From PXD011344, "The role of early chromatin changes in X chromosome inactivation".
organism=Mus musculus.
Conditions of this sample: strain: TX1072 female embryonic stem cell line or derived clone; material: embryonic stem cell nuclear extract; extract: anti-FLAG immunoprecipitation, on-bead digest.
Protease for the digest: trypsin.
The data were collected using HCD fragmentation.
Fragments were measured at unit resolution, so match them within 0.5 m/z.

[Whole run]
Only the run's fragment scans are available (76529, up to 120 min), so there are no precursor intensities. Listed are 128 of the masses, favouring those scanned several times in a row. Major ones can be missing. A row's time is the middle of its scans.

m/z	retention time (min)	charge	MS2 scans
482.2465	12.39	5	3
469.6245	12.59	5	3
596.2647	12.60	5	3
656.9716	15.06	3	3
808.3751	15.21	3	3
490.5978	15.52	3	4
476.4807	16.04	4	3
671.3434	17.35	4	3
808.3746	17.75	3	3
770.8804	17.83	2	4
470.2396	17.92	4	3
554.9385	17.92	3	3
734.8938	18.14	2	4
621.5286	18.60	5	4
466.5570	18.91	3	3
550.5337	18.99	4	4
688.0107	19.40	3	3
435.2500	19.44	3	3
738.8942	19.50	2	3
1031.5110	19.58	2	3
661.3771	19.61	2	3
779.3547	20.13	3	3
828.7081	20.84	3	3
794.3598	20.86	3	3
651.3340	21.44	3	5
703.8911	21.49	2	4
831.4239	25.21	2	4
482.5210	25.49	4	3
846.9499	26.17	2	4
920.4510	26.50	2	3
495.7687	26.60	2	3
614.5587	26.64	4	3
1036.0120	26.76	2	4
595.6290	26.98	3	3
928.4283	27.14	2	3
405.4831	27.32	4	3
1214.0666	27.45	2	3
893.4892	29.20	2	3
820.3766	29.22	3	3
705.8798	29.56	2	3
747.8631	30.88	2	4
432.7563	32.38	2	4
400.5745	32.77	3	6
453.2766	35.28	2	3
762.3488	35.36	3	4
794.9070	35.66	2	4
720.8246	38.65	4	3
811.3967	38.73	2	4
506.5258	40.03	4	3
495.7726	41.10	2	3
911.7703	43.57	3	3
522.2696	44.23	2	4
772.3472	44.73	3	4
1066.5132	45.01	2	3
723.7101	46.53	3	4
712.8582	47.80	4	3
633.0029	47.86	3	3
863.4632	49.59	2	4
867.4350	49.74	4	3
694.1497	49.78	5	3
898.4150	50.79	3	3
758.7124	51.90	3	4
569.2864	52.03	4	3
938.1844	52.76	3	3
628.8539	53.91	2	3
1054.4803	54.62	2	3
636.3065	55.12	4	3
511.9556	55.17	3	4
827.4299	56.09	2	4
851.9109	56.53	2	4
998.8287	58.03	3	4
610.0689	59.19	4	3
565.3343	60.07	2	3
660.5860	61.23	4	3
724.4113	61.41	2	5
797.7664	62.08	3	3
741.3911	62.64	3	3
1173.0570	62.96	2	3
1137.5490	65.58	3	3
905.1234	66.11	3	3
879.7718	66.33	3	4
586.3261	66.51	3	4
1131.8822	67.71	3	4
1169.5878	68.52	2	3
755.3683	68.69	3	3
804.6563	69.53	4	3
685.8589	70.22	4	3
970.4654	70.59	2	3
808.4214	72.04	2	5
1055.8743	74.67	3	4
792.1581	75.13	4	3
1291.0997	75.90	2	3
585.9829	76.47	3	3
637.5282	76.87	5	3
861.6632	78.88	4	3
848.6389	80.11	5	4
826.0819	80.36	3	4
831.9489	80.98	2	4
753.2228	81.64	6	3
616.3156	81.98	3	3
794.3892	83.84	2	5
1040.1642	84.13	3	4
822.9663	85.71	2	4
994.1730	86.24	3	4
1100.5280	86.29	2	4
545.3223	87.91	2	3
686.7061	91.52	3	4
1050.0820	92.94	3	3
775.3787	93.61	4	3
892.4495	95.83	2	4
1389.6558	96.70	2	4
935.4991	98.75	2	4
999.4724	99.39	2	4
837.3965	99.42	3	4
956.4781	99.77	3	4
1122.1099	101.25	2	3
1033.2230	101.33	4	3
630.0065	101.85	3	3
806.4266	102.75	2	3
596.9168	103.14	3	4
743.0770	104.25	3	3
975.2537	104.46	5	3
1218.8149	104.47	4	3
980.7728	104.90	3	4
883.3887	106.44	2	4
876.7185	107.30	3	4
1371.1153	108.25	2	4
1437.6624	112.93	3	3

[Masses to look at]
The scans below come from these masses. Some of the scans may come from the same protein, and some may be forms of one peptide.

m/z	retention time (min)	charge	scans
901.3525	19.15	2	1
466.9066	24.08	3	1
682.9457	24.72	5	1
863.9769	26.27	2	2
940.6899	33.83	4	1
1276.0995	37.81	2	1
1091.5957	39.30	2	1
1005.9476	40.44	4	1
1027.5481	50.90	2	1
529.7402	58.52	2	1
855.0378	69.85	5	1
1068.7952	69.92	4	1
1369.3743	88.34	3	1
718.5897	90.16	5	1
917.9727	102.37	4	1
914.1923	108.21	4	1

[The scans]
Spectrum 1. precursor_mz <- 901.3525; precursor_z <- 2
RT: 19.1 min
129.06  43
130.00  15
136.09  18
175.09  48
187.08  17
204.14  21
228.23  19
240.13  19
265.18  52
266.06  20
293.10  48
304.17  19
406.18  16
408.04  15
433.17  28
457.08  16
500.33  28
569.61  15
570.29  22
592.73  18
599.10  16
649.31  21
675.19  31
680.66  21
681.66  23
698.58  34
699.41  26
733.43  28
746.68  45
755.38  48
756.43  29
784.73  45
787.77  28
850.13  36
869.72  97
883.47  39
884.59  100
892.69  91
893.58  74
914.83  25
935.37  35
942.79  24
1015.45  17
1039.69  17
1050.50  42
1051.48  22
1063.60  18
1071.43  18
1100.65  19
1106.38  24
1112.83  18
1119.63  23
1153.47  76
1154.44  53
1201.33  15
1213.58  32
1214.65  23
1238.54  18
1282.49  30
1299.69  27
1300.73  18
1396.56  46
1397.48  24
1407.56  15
Ranking:
#1 EYINECDSDYHEER | 99%
Peak identities: 175.09: y1 | 304.17: y2 | 433.17: y3 | 570.29: y4 | 733.43: y5 | 935.37: y7 | 1050.50: y8 | 1153.47: y9 | 1282.49: y10 | 1396.56: y11 | 755.38: y12^2 | 293.10: b2 | 406.18: b3 | 649.31: b5 | 265.18: a2 | 892.69: prec-H2O^2 | 136.09: imm(Y) | 1051.48: y8 isotope | 1154.44: y9 isotope | 1397.48: y11 isotope

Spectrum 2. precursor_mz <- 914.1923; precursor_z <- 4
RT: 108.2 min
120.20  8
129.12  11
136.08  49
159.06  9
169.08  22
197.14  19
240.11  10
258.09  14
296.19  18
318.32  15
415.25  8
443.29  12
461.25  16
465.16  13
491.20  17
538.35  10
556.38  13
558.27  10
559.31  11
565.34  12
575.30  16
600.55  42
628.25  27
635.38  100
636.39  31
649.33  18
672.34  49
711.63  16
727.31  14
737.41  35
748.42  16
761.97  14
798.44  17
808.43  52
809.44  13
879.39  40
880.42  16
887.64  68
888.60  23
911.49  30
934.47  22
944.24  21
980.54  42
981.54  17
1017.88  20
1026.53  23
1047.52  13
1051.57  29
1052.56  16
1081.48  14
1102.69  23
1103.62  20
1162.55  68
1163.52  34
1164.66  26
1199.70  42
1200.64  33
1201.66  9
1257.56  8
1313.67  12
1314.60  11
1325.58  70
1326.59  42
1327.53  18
Ranking:
#1 (+42.01)-MDNRIPYDDYPVVFLPAYENPPAWIPPHER | 99%
Peak identities: 538.35: y4 | 635.38: y5 | 318.32: y5^2 | 748.42: y6 | 934.47: y7 | 1102.69: y9 | 1199.70: y10 | 600.55: y10^2 | 1313.67: y11 | 887.64: y15^2 | 944.24: y16^2 | 1017.88: y17^2 | 559.31: b4 | 672.34: b5 | 1047.52: b8 | 1162.55: b9 | 1325.58: b10 | 980.54: b16-H2O^2 | 120.20: imm(F) | 136.08: imm(Y) | 159.06: imm(W) | 636.39: y5 isotope | 1103.62: y9 isotope | 1163.52: b9 isotope | 1200.64: y10 isotope | 1314.60: y11 isotope | 1326.59: b10 isotope

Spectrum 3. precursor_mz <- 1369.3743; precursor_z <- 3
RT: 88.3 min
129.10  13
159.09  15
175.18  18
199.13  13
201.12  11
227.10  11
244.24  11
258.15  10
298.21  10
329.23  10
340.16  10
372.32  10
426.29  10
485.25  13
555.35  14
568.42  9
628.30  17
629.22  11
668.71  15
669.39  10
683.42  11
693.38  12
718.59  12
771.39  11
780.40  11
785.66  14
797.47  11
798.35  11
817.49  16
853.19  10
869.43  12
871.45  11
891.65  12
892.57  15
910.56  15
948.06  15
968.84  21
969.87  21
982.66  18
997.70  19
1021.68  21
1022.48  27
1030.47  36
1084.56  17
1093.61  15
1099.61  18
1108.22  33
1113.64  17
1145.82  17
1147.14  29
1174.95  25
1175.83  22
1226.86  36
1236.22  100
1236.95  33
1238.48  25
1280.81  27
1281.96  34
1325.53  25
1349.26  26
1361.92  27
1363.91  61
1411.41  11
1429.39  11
Ranking:
#1 ILQEAQNLMALTNVDTPLKGGLNTPLHESDFSGVTPQR as its M+1 isotope | 55%
#2 ILQEAQNLMALTNVDTPLKGGLN(+0.98)TPLHESDFSGVTPQR | 10%
#3 ILQEAQNLMALTNVDTPLKGGLNTPLHESDFSGVTPQ(+0.98)R | 5%
#4 something unlisted | 30%
Peak identities, taking the likeliest candidate: 175.18: y1 | 329.23: y6^2 | 891.65: y8 | 1093.61: y10 | 785.66: y14^2 | 1022.48: y29^3 | 227.10: b2 | 555.35: b5 | 683.42: b6 | 797.47: b7 | 910.56: b8 | 1236.22: b35^3 | 780.40: b7-NH3 | 892.57: b8-H2O | 199.13: a2 | 1084.56: a10

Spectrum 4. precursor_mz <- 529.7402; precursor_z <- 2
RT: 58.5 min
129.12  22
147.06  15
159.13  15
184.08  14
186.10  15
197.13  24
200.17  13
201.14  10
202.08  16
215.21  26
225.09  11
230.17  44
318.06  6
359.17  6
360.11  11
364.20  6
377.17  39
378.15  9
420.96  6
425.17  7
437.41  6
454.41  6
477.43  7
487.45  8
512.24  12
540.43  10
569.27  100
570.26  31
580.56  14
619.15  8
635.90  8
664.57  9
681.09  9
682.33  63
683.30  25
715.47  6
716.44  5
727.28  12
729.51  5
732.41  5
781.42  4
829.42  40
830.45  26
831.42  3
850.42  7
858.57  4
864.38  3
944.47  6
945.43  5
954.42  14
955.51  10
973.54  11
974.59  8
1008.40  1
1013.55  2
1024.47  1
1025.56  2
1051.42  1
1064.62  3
Ranking:
#1 NDFLGSFCR | 99%
Peak identities: 425.17: y3 | 512.24: y4 | 569.27: y5 | 682.33: y6 | 829.42: y7 | 944.47: y8 | 230.17: b2 | 377.17: b3 | 781.42: b7 | 359.17: b3-H2O | 360.11: b3-NH3 | 202.08: a2 | 378.15: b3 isotope | 570.26: y5 isotope | 683.30: y6 isotope | 830.45: y7 isotope | 945.43: y8 isotope

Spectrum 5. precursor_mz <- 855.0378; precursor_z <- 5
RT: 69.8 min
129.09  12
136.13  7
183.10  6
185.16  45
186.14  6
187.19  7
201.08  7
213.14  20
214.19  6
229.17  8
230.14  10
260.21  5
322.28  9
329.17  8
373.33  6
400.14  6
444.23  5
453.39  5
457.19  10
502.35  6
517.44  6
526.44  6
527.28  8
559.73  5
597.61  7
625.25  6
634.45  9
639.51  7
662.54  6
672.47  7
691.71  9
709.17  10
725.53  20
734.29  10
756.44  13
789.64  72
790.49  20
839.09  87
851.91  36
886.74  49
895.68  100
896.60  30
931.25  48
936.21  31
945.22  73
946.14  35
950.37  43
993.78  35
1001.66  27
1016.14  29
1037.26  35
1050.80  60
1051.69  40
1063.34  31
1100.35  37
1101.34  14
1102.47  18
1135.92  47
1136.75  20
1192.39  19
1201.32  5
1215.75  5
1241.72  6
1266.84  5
Ranking:
#1 VIPDSDAHRAGLQEGDQVLAVNDVDFQDIEHSKAVEILK | 90%
Peak identities: 260.21: y2 | 373.33: y3 | 187.19: y3^2 | 502.35: y4 | 672.47: y6 | 444.23: y8^2 | 1266.84: y11 | 886.74: y15^2 | 936.21: y16^2 | 993.78: y17^2 | 1050.80: y18^2 | 1100.35: y19^2 | 1135.92: y20^2 | 213.14: b2 | 895.68: b17^2 | 945.22: b18^2 | 1001.66: b19^2 | 1037.26: b20^2 | 1201.32: b23^2 | 129.09: y1-H2O | 1102.47: b11-NH3 | 185.16: a2 | 691.71: y12^2 or b20^3

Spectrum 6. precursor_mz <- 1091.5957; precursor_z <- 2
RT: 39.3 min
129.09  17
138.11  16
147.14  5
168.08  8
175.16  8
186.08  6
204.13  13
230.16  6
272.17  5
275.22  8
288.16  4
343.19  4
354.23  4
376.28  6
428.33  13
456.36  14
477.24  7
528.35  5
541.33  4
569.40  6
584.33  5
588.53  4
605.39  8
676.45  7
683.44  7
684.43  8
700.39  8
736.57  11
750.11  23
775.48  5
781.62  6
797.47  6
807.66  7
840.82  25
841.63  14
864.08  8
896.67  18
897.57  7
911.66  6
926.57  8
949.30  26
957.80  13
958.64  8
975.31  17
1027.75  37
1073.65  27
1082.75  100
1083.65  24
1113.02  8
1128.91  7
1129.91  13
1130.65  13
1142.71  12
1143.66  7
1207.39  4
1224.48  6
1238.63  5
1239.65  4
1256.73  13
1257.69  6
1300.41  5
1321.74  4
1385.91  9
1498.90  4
Ranking:
#1 GVEGLIDIENPNRVAQTTKK | 99%
Peak identities: 147.14: y1 | 275.22: y2 | 376.28: y3 | 477.24: y4 | 605.39: y5 | 676.45: y6 | 775.48: y7 | 1142.71: y10 | 1256.73: y11 | 1385.91: y12 | 1498.90: y13 | 750.11: y13^2 | 807.66: y14^2 | 864.08: y15^2 | 949.30: y17^2 | 343.19: b4 | 456.36: b5 | 569.40: b6 | 684.43: b7 | 797.47: b8 | 926.57: b9 | 1027.75: y9-H2O | 428.33: a5 | 541.33: a6 | 129.09: a2 or y1-H2O | 1082.75: prec-H2O^2 | 1143.66: y10 isotope | 1257.69: y11 isotope

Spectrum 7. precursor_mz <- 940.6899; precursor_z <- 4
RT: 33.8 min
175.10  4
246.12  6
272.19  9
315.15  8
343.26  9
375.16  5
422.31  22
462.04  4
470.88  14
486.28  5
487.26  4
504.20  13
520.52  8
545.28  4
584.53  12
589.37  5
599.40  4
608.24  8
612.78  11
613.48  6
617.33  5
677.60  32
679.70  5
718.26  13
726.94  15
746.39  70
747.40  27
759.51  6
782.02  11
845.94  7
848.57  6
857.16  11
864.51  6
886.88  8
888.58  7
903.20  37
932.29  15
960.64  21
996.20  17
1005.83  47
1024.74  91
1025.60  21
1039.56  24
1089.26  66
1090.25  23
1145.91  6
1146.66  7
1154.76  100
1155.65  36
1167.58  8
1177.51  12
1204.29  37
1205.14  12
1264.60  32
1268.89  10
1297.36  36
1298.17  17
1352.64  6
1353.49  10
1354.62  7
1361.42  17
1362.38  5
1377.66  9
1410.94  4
Ranking:
#1 RPQYSNPPVQGEVMEGADNQGAGEQGRPVRQNMY | 99%
Peak identities: 1377.66: y11 | 782.02: y14^2 | 845.94: y15^2 | 903.20: y16^2 | 960.64: y17^2 | 996.20: y18^2 | 1024.74: y19^2 | 1089.26: y20^2 | 1154.76: y21^2 | 1204.29: y22^2 | 1268.89: y23^2 | 1297.36: y24^2 | 1361.42: y25^2 | 1410.94: y26^2 | 1005.83: y28^3 | 545.28: b4 | 746.39: b6 | 422.31: b7^2 | 470.88: b8^2 | 1039.56: b9 | 520.52: b9^2 | 1167.58: b10 | 584.53: b10^2 | 612.78: b11^2 | 1353.49: b12 | 677.60: b12^2 | 726.94: b13^2 | 857.16: b15^2 | 747.40: b6 isotope | 1354.62: b12 isotope

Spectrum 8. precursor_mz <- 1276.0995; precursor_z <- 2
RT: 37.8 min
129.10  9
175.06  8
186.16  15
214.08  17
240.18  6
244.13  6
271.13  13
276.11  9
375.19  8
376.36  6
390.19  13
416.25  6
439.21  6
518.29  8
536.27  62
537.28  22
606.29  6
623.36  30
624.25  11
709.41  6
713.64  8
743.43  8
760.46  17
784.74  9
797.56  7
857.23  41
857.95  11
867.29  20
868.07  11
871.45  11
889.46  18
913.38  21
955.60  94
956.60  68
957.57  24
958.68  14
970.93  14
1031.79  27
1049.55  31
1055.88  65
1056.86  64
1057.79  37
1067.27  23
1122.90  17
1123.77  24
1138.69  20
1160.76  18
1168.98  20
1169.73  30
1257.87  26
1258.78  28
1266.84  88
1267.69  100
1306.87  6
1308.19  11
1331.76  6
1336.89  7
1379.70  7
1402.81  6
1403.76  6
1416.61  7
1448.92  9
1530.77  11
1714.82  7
Ranking:
#1 NVGFATNNSEHITYLEHSPYEK as its M+1 isotope | 85%
#2 something unlisted | 15%
Peak identities: 276.11: y2 | 439.21: y3 | 536.27: y4 | 623.36: y5 | 760.46: y6 | 889.46: y7 | 1379.70: y11 | 867.29: y14^2 | 1031.79: y17^2 | 1067.27: y18^2 | 1168.98: y20^2 | 214.08: b2 | 271.13: b3 | 129.10: y1-H2O | 518.29: y4-H2O | 606.29: y5-NH3 | 743.43: y6-NH3 | 871.45: y7-H2O | 1714.82: y14-H2O | 857.95: y14-H2O^2 | 1530.77: b14-H2O | 186.16: a2 | 390.19: a4 | 1266.84: prec-H2O^2 | 537.28: y4 isotope | 624.25: y5 isotope

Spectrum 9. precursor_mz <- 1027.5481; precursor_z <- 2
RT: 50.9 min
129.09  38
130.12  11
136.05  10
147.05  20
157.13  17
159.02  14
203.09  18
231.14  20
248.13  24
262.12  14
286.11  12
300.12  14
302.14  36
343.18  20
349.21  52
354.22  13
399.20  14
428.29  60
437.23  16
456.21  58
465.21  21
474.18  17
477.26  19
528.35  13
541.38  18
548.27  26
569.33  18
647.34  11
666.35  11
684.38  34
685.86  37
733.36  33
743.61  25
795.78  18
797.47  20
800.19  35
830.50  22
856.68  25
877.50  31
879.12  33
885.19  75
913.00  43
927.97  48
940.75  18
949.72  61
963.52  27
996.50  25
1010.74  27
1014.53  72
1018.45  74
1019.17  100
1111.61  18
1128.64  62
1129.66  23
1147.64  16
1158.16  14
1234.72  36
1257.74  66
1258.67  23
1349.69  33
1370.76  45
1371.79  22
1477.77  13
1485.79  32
Compared with scan 6, the neutral mass is about 128.10 Da lighter. The peaks in common include scan 6's b4, b5, b6, b7, b8 and y1. Shifted by that mass: scan 6's y3 to 248.13 (y2 here), y4 to 349.21 (y3 here), y5 to 477.26 (y4 here), y6 to 548.27 (y5 here), y7 to 647.34 (y6 here).
Ranking:
#1 GVEGLIDIENPNRVAQTTK | 99%
Peak identities: 147.05: y1 | 248.13: y2 | 349.21: y3 | 477.26: y4 | 548.27: y5 | 647.34: y6 | 1014.53: y9 | 1128.64: y10 | 1257.74: y11 | 1370.76: y12 | 685.86: y12^2 | 1485.79: y13 | 743.61: y13^2 | 800.19: y14^2 | 856.68: y15^2 | 885.19: y16^2 | 949.72: y17^2 | 157.13: b2 | 286.11: b3 | 343.18: b4 | 456.21: b5 | 569.33: b6 | 684.38: b7 | 797.47: b8 | 231.14: y2-NH3 | 996.50: y9-H2O | 1111.61: y10-NH3 | 940.75: y17-H2O^2 | 666.35: b7-H2O | 129.09: a2 | 428.29: a5 | 541.38: a6 | 1018.45: prec-H2O^2 | 1129.66: y10 isotope | 1258.67: y11 isotope | 1371.79: y12 isotope

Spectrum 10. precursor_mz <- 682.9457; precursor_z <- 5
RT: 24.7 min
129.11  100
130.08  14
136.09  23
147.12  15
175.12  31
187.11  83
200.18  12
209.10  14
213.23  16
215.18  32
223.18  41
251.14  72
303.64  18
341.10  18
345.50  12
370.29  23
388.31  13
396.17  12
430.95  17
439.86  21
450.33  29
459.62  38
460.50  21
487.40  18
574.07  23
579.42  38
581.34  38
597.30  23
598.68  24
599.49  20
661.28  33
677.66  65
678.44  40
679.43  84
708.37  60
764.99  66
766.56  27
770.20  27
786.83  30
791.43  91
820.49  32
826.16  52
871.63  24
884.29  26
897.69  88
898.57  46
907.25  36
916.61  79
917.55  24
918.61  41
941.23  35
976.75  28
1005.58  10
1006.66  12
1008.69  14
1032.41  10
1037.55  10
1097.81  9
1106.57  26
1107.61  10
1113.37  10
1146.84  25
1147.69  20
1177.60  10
Ranking:
#1 HLHAFANSLKPDQASPSAHSHATSPLEEFKR | 99%
Peak identities: 175.12: y1 | 450.33: y3 | 579.42: y4 | 708.37: y5 | 918.61: y7 | 1106.57: y9 | 1177.60: y10 | 770.20: y13^2 | 897.69: y16^2 | 941.23: y17^2 | 976.75: y18^2 | 1146.84: y21^2 | 764.99: y21^3 | 1008.69: y28^3 | 251.14: b2 | 388.31: b3 | 677.66: b6 | 791.43: b7 | 396.17: b7^2 | 439.86: b8^2 | 370.29: b3-H2O | 223.18: a2 | 1005.58: y8 or b19^2 | 679.43: prec-H2O^5 | 1107.61: y9 isotope

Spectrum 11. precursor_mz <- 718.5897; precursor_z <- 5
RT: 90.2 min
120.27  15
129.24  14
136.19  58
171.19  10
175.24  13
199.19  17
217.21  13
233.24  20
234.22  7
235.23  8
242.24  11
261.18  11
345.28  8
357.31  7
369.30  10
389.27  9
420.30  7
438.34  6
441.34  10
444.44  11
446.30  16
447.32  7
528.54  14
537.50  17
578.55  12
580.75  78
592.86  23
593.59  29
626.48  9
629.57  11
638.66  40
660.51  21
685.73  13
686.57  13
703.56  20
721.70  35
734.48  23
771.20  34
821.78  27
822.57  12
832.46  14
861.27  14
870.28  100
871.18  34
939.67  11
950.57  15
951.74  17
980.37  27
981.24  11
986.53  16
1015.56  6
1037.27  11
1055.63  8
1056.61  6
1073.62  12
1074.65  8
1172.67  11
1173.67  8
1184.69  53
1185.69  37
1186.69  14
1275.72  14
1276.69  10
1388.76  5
Ranking:
#1 FLEGVRNVASVCLQIGYPTVASVPHSIINGYKR as its M+1 isotope | 65%
#2 FLEGVRNVASVCLQIGYPTVASVPHSIIN(+0.98)GYKR | 30%
Deamidation and a 13C precursor both add about 1 Da.
Peak identities, taking the likeliest candidate: 175.24: y1 | 950.57: y8 | 1184.69: y10 | 592.86: y10^2 | 721.70: y13^2 | 771.20: y14^2 | 821.78: y15^2 | 870.28: y16^2 | 580.75: y16^3 | 951.74: y17^2 | 980.37: y18^2 | 734.48: y20^3 | 261.18: b2 | 986.53: b9 | 1073.62: b10 | 537.50: b10^2 | 1172.67: b11 | 1275.72: b12 | 638.66: b12^2 | 1388.76: b13 | 1055.63: b10-H2O | 1015.56: b19-H2O^2 | 233.24: a2 | 136.19: imm(Y) | 1074.65: b10 isotope | 1173.67: b11 isotope | 1185.69: y10 isotope | 1276.69: b12 isotope

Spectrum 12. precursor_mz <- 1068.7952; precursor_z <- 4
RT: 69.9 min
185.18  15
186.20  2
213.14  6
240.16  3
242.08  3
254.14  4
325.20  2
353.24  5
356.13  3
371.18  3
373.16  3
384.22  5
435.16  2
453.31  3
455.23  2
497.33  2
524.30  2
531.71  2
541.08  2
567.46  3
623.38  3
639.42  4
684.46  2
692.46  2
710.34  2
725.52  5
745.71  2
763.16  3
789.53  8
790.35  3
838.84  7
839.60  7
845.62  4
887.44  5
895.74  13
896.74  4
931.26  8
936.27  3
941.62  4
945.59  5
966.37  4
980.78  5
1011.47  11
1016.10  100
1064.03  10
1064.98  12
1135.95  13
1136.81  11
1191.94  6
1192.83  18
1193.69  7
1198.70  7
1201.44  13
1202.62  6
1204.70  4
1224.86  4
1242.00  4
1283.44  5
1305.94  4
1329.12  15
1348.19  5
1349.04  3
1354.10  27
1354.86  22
Ranking:
#1 VIPDSDAHRAGLQEGDQVLAVNDVDFQDIEHSKAVEILK as its M+1 isotope | 55%
#2 VIPDSDAHRAGLQ(+0.98)EGDQVLAVNDVDFQDIEHSKAVEILK | 10%
#3 VIPDSDAHRAGLQEGDQVLAVN(+0.98)DVDFQDIEHSKAVEILK | 10%
#4 VIPDSDAHRAGLQEGDQ(+0.98)VLAVNDVDFQDIEHSKAVEILK | 10%
#5 something unlisted | 15%
Deamidation and a 13C precursor both add about 1 Da.
Peak identities, taking the likeliest candidate: 373.16: y3 | 887.44: y8 | 1135.95: y20^2 | 1305.94: y23^2 | 213.14: b2 | 895.74: b17^2 | 1201.44: b23^2 | 185.18: a2 | 1064.98: y29-H2O^3 or y29-NH3^3 | 1354.10: y37^3 or y24-H2O^2 | 1064.03: prec-H2O^4

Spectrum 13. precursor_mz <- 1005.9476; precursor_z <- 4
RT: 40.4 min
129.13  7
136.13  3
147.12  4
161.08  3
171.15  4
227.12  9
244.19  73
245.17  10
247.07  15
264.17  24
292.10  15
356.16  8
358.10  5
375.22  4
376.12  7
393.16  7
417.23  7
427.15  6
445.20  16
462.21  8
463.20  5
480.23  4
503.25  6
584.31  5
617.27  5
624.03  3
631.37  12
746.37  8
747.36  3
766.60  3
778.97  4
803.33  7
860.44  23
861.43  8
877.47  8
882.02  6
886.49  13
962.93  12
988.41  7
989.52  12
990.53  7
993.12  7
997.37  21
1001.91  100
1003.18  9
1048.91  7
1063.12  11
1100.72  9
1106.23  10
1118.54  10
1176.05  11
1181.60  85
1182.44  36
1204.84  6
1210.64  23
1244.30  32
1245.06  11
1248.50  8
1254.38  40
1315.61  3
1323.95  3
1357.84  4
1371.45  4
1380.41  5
Ranking:
#1 QYTSPEEIDAQLQAEKQKANEEDEQEEGGDGASGDPK | 99%
Peak identities: 147.12: y1 | 244.19: y2 | 503.25: y5 | 631.37: y7 | 746.37: y8 | 803.33: y9 | 860.44: y10 | 989.52: y11 | 1118.54: y12 | 624.03: y13^2 | 1380.41: y26^2 | 1063.12: y30^3 | 1106.23: y31^3 | 1181.60: y33^3 | 1210.64: y34^3 | 1244.30: y35^3 | 292.10: b2 | 393.16: b3 | 480.23: b4 | 129.13: y1-H2O | 227.12: y2-NH3 | 375.22: b3-H2O | 376.12: b3-NH3 | 462.21: b4-H2O | 264.17: a2 | 136.13: imm(Y) | 747.36: y8 isotope | 861.43: y10 isotope | 990.53: y11 isotope

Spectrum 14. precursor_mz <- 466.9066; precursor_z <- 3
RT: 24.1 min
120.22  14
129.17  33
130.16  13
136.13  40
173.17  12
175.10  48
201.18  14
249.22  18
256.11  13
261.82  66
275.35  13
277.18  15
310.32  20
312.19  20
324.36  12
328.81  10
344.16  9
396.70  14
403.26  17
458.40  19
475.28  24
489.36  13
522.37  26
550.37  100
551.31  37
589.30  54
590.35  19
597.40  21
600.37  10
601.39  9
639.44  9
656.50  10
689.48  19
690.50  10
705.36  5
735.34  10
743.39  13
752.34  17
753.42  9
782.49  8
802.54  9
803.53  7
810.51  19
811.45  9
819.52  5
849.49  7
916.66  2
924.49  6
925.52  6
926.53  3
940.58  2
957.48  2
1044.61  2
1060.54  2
Ranking:
#1 VRFFPYNYHR | 99%
Peak identities: 175.10: y1 | 312.19: y2 | 475.28: y3 | 589.30: y4 | 752.34: y5 | 849.49: y6 | 256.11: b2 | 403.26: b3 | 550.37: b4 | 324.36: b5^2 | 810.51: b6 | 924.49: b7 | 735.34: y5-NH3 | 396.70: b6-H2O^2 | 522.37: a4 | 120.22: imm(F) | 136.13: imm(Y) | 551.31: b4 isotope | 590.35: y4 isotope | 753.42: y5 isotope | 811.45: b6 isotope

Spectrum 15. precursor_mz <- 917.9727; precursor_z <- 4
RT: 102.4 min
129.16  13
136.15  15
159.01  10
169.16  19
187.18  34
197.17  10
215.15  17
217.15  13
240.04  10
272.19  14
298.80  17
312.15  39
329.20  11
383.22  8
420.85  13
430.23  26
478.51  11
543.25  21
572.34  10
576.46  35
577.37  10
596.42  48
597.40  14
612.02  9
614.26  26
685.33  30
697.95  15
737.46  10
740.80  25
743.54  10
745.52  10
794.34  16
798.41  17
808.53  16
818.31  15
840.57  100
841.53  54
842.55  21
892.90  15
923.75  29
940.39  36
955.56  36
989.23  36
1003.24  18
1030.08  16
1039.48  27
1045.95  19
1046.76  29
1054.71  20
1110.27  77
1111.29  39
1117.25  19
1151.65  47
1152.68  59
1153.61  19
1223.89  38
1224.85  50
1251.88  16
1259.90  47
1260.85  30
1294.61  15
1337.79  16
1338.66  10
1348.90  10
Ranking:
#1 TLNVNSLLHIVGHGDFQMNQIDAPVDPFPLNPR | 99%
Peak identities: 272.19: y2 | 596.42: y5 | 298.80: y5^2 | 743.54: y6 | 840.57: y7 | 420.85: y7^2 | 955.56: y8 | 478.51: y8^2 | 1054.71: y9 | 1151.65: y10 | 576.46: y10^2 | 612.02: y11^2 | 1337.79: y12 | 1152.68: y31^3 | 215.15: b2 | 329.20: b3 | 923.75: b17^2 | 989.23: b18^2 | 1045.95: b19^2 | 697.95: b19^3 | 1110.27: b20^2 | 740.80: b20^3 | 1259.90: b23^2 | 197.17: b2-H2O | 312.15: b3-NH3 | 1348.90: b25-H2O^2 | 187.18: a2 | 597.40: y5 isotope | 841.53: y7 isotope | 1338.66: y12 isotope

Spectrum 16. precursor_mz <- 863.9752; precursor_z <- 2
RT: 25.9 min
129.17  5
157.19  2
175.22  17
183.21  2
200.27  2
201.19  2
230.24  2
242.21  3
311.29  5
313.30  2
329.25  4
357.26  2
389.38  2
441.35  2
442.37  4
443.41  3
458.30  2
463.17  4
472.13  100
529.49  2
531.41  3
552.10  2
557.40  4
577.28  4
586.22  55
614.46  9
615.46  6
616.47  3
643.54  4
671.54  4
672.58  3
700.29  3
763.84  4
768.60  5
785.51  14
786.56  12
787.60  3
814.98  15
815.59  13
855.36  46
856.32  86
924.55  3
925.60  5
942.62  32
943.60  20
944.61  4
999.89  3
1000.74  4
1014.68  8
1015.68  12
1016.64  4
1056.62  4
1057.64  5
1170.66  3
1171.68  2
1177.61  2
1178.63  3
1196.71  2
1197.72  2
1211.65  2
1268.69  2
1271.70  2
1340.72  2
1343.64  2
Ranking:
#1 VTQLDLDGPKELSRR | 99%
Peak identities: 175.22: y1 | 531.41: y4 | 942.62: y8 | 472.13: y8^2 | 1057.64: y9 | 1170.66: y10 | 586.22: y10^2 | 201.19: b2 | 329.25: b3 | 442.37: b4 | 557.40: b5 | 785.51: b7 | 1196.71: b11 | 157.19: y1-H2O | 313.30: y2-H2O | 924.55: y8-H2O | 925.60: y8-NH3 | 183.21: b2-H2O | 311.29: b3-H2O | 1178.63: b11-H2O | 855.36: prec-H2O^2 | 943.60: y8 isotope | 1171.68: y10 isotope

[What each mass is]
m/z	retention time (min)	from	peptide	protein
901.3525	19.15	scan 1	EYINECDSDYHEER	Usp9x
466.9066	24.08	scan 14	VRFFPYNYHR	Pdzd11
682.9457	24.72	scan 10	HLHAFANSLKPDQASPSAHSHATSPLEEFKR	Smpd4
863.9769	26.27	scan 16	VTQLDLDGPKELSRR	Pdap1
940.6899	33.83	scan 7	RPQYSNPPVQGEVMEGADNQGAGEQGRPVRQNMY	Ybx1
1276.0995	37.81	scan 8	NVGFATNNSEHITYLEHSPYEK as its M+1 isotope	Cdc5l
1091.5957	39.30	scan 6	GVEGLIDIENPNRVAQTTKK	Pdap1
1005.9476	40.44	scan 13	QYTSPEEIDAQLQAEKQKANEEDEQEEGGDGASGDPK	Pdap1
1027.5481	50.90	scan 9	GVEGLIDIENPNRVAQTTK	Pdap1
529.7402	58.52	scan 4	NDFLGSFCR	Smpd4
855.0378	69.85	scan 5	VIPDSDAHRAGLQEGDQVLAVNDVDFQDIEHSKAVEILK	Pdzd11
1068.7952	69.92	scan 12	VIPDSDAHRAGLQEGDQVLAVNDVDFQDIEHSKAVEILK as its M+1 isotope (uncertain)	Pdzd11
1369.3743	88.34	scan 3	ILQEAQNLMALTNVDTPLKGGLNTPLHESDFSGVTPQR as its M+1 isotope (uncertain)	Cdc5l, if the peptide is right
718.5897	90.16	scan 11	FLEGVRNVASVCLQIGYPTVASVPHSIINGYKR as its M+1 isotope (uncertain)	Rplp0
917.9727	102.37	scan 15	TLNVNSLLHIVGHGDFQMNQIDAPVDPFPLNPR	Tsr1
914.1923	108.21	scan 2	(+42.01)-MDNRIPYDDYPVVFLPAYENPPAWIPPHER	Pdzd11

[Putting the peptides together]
- Scans 2, 5, 12 and 14: 3 peptides of PDZ domain-containing protein 11 (Pdzd11, Q9CZG9). These scans cover residues 1-30, 77-115 and 124-133 of its 140 residues.
- Scans 4 and 10: 2 peptides of Sphingomyelin phosphodiesterase 4 (Smpd4, Q6ZPR5). These scans cover residues 335-365 and 726-734 of its 823 residues.
- Scans 6, 9, 13 and 16: 4 peptides of 28 kDa heat- and acid-stable phosphoprotein (Pdap1, Q3UHX2). These scans cover residues 16-52 and 76-110 of its 181 residues.